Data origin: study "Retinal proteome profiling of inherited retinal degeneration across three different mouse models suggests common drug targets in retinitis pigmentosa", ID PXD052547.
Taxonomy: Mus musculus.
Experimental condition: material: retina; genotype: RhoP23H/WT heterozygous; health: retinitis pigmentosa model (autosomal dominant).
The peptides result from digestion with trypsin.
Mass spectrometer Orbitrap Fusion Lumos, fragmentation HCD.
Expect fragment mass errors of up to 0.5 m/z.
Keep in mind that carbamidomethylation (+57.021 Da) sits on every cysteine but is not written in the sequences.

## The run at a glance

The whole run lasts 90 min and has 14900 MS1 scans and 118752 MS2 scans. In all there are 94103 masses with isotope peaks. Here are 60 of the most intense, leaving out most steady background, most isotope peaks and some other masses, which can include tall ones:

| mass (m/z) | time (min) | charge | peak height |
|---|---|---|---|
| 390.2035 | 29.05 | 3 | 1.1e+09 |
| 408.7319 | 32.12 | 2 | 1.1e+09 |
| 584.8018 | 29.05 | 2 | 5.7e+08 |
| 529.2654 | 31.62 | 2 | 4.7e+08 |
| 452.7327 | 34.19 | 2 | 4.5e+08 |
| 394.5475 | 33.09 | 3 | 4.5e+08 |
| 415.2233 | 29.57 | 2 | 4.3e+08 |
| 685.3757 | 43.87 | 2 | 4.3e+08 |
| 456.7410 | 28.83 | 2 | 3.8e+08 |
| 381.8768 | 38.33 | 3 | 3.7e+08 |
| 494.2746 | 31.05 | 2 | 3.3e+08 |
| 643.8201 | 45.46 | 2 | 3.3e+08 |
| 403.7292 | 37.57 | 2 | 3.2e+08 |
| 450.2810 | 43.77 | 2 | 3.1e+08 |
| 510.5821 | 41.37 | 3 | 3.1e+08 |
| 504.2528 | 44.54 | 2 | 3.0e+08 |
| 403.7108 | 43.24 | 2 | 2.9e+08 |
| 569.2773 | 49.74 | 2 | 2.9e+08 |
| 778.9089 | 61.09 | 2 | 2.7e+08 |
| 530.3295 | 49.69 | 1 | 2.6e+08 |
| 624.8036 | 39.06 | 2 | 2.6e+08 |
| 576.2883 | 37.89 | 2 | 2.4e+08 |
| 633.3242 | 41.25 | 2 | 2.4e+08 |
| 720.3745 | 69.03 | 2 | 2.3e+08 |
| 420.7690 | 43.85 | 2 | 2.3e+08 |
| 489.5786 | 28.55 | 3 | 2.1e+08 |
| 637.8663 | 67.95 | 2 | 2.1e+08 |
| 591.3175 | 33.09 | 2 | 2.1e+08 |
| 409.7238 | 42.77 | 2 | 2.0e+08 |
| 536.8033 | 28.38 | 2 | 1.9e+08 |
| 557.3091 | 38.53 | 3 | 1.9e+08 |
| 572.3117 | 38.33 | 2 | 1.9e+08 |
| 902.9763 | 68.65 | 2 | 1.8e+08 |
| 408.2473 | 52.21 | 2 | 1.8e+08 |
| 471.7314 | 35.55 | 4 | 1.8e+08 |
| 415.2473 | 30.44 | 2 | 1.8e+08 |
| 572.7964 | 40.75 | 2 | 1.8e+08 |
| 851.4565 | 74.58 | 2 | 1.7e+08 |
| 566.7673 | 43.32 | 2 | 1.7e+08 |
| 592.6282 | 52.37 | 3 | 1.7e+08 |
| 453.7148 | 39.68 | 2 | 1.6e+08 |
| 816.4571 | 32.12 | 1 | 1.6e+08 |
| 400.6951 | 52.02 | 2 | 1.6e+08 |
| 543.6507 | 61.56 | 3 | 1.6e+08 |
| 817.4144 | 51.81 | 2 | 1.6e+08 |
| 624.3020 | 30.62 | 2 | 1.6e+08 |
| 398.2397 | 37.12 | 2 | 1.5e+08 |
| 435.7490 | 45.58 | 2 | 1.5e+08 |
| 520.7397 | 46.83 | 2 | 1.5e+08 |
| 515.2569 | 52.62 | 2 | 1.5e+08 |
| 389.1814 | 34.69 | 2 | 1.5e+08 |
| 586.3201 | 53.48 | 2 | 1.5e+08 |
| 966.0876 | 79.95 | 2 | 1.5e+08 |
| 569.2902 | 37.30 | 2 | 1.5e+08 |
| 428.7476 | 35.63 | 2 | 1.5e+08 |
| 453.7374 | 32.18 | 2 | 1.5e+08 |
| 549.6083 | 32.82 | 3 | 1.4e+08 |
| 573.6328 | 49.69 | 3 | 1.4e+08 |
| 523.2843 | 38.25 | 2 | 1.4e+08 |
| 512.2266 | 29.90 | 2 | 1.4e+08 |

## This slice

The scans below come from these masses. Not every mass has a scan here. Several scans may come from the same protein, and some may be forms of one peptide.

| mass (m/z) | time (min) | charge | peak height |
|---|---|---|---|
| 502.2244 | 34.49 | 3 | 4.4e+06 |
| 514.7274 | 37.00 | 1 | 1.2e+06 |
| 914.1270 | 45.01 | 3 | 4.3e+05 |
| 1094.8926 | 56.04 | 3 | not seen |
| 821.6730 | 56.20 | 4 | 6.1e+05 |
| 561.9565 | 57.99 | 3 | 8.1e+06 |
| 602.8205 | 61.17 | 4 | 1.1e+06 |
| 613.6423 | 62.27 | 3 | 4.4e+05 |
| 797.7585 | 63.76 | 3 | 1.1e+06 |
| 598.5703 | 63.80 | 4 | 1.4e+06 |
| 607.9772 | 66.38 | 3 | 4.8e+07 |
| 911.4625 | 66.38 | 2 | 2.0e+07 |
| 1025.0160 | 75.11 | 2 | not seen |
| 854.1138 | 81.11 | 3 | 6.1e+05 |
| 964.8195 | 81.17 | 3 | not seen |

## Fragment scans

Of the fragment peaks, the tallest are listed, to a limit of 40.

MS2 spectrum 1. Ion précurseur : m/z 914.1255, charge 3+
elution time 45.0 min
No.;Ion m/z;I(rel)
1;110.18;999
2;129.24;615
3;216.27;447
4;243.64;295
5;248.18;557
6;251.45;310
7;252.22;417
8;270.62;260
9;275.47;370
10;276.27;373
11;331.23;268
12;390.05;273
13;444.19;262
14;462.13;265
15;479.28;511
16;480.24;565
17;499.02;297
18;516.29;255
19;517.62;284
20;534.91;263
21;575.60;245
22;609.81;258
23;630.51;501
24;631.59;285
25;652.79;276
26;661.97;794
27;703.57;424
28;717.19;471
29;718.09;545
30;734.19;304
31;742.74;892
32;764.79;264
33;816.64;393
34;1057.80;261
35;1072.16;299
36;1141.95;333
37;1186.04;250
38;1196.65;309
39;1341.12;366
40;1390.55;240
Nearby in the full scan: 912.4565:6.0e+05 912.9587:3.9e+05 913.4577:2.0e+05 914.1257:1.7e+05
Putative IDs:
1) SKDKEDLVCSAALHNPQESPATLTK isolated at M+1, probability 0.85
Peak assignments: [(248.18, "y2"), (462.13, "y4"), (630.51, "y6"), (661.97, "y12++"), (216.27, "b2"), (331.23, "b3"), (703.57, "b6"), (816.64, "b7"), (652.79, "b12++"), (129.24, "y1-H2O"), (516.29, "y5-NH3"), (1057.80, "b9-H2O"), (110.18, "H immonium")]

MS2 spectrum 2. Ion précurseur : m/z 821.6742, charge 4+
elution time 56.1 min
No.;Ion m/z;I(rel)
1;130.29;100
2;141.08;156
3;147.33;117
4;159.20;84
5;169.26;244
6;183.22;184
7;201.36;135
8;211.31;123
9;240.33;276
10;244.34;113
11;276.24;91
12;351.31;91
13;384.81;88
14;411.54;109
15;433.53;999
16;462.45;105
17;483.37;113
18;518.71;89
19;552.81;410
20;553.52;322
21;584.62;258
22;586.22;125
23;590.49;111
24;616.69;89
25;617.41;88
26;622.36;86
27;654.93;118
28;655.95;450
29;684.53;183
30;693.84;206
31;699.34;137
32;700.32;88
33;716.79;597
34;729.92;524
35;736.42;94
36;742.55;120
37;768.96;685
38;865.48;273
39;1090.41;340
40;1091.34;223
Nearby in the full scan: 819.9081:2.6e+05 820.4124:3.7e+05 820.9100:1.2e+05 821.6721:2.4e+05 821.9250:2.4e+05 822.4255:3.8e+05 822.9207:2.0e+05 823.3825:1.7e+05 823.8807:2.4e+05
Putative IDs:
1) LPEDDEPPARPPAPAGASPLAEPAAPPSTPAAPK isolated at M+1, probability 0.40
Peak assignments: [(147.33, "y1"), (244.34, "y2"), (483.37, "y5"), (584.62, "y6"), (384.81, "y8++"), (433.53, "y9++"), (552.81, "y12++"), (617.41, "y13++"), (211.31, "b2"), (699.34, "b6"), (1090.41, "b22++"), (130.29, "y1-NH3"), (183.22, "a2")]

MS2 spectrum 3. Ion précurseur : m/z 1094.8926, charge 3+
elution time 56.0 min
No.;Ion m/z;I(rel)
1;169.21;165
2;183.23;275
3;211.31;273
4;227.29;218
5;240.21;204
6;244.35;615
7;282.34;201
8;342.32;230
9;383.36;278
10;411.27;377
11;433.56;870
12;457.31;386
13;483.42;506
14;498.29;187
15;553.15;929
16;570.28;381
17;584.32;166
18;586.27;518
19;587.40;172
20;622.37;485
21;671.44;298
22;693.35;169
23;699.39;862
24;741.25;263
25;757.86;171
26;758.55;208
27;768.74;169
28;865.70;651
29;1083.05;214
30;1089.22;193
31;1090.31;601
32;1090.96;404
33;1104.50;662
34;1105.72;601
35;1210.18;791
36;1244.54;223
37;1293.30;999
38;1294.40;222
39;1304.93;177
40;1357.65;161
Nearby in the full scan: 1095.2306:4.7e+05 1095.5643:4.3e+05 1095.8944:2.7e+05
Putative IDs:
1) LPEDDEPPARPPAPAGASPLAEPAAPPSTPAAPK, probability 0.90
Peak assignments: [(244.35, "y2"), (483.42, "y5"), (584.32, "y6"), (671.44, "y7"), (433.56, "y9++"), (1104.50, "y12"), (553.15, "y12++"), (1304.93, "y14"), (1244.54, "y27++"), (1357.65, "y29++"), (211.31, "b2"), (570.28, "b5"), (699.39, "b6"), (693.35, "b13++"), (1090.31, "b22++"), (227.29, "y2-NH3"), (183.23, "a2"), (768.74, "y8 or b15-H2O++"), (865.70, "y9 or y19++"), (1089.22, "precursor-H2O+++")]

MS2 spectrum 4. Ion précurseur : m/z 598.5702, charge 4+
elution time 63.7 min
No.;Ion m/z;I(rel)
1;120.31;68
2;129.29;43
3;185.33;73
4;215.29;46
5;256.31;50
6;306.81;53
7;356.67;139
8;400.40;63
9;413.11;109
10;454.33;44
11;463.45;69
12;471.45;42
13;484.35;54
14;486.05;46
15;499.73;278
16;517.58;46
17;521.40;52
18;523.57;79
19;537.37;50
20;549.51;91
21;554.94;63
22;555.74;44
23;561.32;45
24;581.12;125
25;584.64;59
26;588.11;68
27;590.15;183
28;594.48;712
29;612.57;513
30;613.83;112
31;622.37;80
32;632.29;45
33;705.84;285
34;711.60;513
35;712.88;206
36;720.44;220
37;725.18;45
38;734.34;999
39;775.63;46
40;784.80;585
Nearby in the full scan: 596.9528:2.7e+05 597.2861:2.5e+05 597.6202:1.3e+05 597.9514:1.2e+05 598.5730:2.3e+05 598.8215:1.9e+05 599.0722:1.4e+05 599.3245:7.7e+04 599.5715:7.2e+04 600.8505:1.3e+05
Putative IDs:
1) KGDVVIVLTGWRPGSGFTNTMR, probability 0.90
Peak assignments: [(521.40, "y4"), (622.37, "y5"), (486.05, "y9++"), (734.34, "y13++"), (784.80, "y14++"), (400.40, "b4"), (306.81, "b6++"), (356.67, "b7++"), (413.11, "b8++"), (463.45, "b9++"), (471.45, "a5"), (612.57, "b6 or y11++"), (711.60, "b7 or b13++"), (120.31, "F immonium")]

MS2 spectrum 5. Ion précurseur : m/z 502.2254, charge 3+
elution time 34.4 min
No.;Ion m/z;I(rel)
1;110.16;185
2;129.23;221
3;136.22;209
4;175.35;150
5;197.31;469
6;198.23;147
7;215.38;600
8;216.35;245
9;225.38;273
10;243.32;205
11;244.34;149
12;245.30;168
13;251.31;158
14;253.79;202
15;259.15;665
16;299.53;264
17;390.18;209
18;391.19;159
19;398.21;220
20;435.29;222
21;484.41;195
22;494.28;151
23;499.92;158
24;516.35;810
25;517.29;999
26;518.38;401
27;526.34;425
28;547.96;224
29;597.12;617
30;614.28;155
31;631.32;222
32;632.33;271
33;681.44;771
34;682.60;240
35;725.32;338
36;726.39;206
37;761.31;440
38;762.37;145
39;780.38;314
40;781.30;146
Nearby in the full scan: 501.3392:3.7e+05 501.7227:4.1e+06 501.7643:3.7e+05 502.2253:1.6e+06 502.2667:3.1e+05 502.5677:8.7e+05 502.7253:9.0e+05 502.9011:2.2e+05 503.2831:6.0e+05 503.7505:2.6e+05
Putative IDs:
1) QRNTNEEDDEVR, probability 0.90
Peak assignments: [(175.35, "y1"), (614.28, "b5"), (494.28, "b8++ or y8-H2O++")]

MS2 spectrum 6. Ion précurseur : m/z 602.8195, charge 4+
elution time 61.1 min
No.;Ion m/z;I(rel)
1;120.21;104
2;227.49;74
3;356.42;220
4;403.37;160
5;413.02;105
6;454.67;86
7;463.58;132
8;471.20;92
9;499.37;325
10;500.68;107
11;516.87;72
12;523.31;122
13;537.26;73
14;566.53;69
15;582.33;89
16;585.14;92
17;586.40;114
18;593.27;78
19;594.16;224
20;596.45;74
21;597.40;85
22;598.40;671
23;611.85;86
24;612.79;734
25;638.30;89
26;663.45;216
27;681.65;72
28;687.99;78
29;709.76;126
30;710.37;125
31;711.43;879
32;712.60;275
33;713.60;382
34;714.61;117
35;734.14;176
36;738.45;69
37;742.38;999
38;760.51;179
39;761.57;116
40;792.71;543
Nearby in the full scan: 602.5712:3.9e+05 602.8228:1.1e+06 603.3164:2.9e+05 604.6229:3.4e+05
Putative IDs:
1) KGDVVIVLTGWRPGSGFTNTM(ox)R isolated at M+1, probability 0.40
2) KGDVVIVLTGWR(cit)PGSGFTNTM(ox)R, probability 0.35
3) KGDVVIVLTGWRPGSGFTN(deam)TM(ox)R, probability 0.05
Peak assignments (first sequence): [(537.26, "y4"), (638.30, "y5"), (713.60, "y12++"), (792.71, "y14++"), (566.53, "y15+++"), (760.51, "y21+++"), (499.37, "b5"), (356.42, "b7++"), (413.02, "b8++"), (463.58, "b9++"), (585.14, "b11++"), (711.43, "b7 or b13++"), (598.40, "precursor-H2O++++"), (120.21, "F immonium")]

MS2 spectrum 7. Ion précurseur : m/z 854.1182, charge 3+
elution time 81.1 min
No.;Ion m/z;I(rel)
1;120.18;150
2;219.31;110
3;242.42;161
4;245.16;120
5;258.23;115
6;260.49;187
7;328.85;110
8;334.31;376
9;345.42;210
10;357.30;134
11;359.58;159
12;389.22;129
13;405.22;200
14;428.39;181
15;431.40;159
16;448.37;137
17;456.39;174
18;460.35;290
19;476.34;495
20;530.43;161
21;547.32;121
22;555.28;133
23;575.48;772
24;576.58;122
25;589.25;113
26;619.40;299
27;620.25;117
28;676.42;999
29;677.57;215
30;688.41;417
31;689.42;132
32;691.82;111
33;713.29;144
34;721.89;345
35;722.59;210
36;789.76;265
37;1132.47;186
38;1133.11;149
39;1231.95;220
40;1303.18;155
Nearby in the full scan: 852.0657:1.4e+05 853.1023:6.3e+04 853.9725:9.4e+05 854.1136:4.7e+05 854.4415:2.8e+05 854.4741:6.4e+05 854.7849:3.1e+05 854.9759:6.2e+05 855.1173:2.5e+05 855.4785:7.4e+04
Putative IDs: no confident match

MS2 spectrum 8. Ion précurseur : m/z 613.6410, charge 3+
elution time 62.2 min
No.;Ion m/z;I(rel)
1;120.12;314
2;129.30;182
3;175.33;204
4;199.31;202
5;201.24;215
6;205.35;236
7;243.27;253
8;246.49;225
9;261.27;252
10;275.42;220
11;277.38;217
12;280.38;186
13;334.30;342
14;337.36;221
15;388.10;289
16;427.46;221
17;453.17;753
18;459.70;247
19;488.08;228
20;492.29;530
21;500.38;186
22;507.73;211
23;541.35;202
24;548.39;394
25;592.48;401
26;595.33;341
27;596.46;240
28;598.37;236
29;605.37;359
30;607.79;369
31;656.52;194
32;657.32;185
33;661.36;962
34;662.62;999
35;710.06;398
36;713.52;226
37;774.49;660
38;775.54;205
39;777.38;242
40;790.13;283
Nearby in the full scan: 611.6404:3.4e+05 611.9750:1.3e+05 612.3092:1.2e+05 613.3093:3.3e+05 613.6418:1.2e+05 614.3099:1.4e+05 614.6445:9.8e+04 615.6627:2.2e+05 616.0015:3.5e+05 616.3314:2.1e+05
Putative IDs:
1) RFDEILEASDGIM(ox)VAR isolated at M+1, probability 0.90
Peak assignments: [(492.29, "y4"), (605.37, "y5"), (777.38, "y7"), (548.39, "b4"), (661.36, "b5"), (774.49, "b6"), (488.08, "b8++"), (120.12, "F immonium"), (775.54, "b6 iso1")]

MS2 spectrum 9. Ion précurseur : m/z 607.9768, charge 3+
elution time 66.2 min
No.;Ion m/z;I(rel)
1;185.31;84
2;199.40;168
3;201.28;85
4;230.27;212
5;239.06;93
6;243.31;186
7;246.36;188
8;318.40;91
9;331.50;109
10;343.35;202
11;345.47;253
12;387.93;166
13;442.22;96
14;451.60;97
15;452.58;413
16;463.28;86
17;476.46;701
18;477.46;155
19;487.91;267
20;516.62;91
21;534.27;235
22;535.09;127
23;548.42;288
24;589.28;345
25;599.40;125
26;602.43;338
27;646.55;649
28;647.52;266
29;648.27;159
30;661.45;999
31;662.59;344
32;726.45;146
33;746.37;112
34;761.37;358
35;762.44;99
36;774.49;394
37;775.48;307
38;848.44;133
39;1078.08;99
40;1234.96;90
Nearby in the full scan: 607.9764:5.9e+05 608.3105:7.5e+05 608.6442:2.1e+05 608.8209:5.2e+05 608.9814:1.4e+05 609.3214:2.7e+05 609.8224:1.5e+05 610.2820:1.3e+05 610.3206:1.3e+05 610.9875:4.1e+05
Putative IDs:
1) RFDEILEASDGIMVAR, probability 0.99
Peak assignments: [(246.36, "y2"), (345.47, "y3"), (476.46, "y4"), (239.06, "y4++"), (646.55, "y6"), (761.37, "y7"), (848.44, "y8"), (548.42, "b4"), (661.45, "b5"), (331.50, "b5++"), (774.49, "b6"), (387.93, "b6++"), (452.58, "b7++"), (487.91, "b8++"), (451.60, "y9-H2O++"), (589.28, "b10++ or y5"), (602.43, "precursor-H2O+++"), (477.46, "y4 iso1"), (647.52, "y6 iso1"), (662.59, "b5 iso1"), (762.44, "y7 iso1")]

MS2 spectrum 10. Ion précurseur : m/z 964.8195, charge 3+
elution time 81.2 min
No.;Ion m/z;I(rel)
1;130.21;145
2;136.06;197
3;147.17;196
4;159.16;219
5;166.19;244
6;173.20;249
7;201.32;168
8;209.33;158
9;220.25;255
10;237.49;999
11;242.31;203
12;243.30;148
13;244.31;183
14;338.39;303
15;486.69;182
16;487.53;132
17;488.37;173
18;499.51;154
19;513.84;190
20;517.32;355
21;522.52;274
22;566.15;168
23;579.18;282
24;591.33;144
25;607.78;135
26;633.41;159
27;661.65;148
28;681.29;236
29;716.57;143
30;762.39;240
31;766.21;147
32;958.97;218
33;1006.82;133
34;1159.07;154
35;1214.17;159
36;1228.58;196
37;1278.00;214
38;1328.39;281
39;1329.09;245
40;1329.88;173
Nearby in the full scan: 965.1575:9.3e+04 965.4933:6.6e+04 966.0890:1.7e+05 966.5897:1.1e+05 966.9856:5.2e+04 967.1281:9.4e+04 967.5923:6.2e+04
Putative IDs:
1) VHTVEDYQAIVDAEWN(deam)ILYDKLEK, probability 0.35
2) VHTVEDYQAIVDAEWNILYDKLEK isolated at M+1, probability 0.35
3) VHTVEDYQ(deam)AIVDAEWNILYDKLEK, probability 0.15
Peak assignments (first sequence): [(147.17, "y1"), (517.32, "y4"), (762.39, "y12++"), (1228.58, "y20++"), (1278.00, "y21++"), (1329.09, "y22++"), (237.49, "b2"), (338.39, "b3"), (566.15, "b5"), (681.29, "b6"), (486.69, "b8++"), (522.52, "b9++"), (579.18, "b10++"), (130.21, "y1-NH3"), (499.51, "y4-H2O"), (209.33, "a2"), (958.97, "precursor-H2O+++"), (136.06, "Y immonium"), (159.16, "W immonium")]

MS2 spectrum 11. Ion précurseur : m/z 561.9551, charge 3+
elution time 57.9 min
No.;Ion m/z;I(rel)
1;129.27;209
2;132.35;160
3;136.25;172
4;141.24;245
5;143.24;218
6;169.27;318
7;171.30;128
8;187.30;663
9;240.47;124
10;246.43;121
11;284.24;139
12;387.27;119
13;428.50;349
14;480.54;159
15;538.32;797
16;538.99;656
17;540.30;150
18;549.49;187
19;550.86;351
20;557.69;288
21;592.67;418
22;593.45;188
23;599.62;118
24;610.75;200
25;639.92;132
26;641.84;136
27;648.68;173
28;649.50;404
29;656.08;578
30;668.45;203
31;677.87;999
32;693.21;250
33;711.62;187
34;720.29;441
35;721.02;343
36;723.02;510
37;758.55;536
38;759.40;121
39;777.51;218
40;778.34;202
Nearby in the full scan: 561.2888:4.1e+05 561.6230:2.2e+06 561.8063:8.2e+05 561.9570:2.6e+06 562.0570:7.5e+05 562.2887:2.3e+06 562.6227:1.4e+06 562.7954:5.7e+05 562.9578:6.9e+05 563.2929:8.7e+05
Putative IDs:
1) APAFLSAEEVQDHLR isolated at M+1, probability 0.40
2) APAFLSAEEVQ(deam)DHLR, probability 0.10
Deamidation and a 13C precursor both add about 1 Da.
Peak assignments (first sequence): [(540.30, "y4"), (668.45, "y5"), (592.67, "y10++"), (648.68, "y11++"), (538.32, "y14+++"), (169.27, "b2"), (387.27, "b4"), (141.24, "a2")]

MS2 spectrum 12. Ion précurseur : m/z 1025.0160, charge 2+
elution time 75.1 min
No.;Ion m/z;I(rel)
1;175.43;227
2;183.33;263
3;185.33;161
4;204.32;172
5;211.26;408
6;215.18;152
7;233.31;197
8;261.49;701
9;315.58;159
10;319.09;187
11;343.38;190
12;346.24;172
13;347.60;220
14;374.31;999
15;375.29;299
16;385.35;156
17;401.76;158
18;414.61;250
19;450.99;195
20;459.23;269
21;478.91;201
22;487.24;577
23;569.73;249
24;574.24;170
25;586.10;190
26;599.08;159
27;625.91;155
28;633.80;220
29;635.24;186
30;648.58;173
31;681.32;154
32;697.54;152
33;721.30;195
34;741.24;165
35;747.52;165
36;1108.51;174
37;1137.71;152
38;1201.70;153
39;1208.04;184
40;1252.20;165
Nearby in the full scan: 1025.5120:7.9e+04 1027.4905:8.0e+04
Putative IDs:
1) IPYLPITNFNQNWQDGK isolated at M+1, probability 0.80
Peak assignments: [(204.32, "y2"), (319.09, "y3"), (747.52, "y6"), (625.91, "y10++"), (211.26, "b2"), (374.31, "b3"), (487.24, "b4"), (697.54, "b6"), (183.33, "a2"), (346.24, "a3"), (375.29, "b3 iso1")]

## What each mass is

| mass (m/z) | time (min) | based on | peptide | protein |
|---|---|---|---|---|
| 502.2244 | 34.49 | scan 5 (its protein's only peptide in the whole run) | QRNTNEEDDEVR | Mre11 (rests on one peptide) |
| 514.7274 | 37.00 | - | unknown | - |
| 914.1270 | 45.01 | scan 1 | SKDKEDLVCSAALHNPQESPATLTK isolated at M+1 | Rtn4 |
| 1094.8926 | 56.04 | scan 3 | LPEDDEPPARPPAPAGASPLAEPAAPPSTPAAPK | Rtn4 |
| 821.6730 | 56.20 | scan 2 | LPEDDEPPARPPAPAGASPLAEPAAPPSTPAAPK isolated at M+1 (only a guess) | Rtn4, if the peptide is right |
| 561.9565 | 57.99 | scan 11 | APAFLSAEEVQDHLR isolated at M+1 (only a guess) | Crym, if the peptide is right |
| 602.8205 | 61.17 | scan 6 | KGDVVIVLTGWRPGSGFTNTM(ox)R isolated at M+1 (only a guess) | Pkm, if the peptide is right |
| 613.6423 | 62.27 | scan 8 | RFDEILEASDGIM(ox)VAR isolated at M+1 | Pkm |
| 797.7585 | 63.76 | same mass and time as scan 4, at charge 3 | KGDVVIVLTGWRPGSGFTNTMR | Pkm |
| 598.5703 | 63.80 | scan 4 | KGDVVIVLTGWRPGSGFTNTMR | Pkm |
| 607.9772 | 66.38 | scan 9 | RFDEILEASDGIMVAR | Pkm |
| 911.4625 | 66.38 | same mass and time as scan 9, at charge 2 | RFDEILEASDGIMVAR | Pkm |
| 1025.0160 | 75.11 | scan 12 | IPYLPITNFNQNWQDGK isolated at M+1 (uncertain) | Flnb, if the peptide is right |
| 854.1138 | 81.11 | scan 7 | unknown | - |
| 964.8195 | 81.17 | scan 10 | VHTVEDYQAIVDAEWN(deam)ILYDKLEK (modification uncertain) | Cct7 |

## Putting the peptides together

- Scans 1 and 3: 2 peptides of Reticulon-4 (Rtn4, Q99P72). These scans cover residues 128-161 and 311-335 of its 1162 residues. Scan 2 may belong here too.
- Scans 4, 8 and 9: 2 peptides of Pyruvate kinase PKM (Pkm, P52480). These scans cover residues 279-294 and 505-526 of its 531 residues. Scan 6 may belong here too.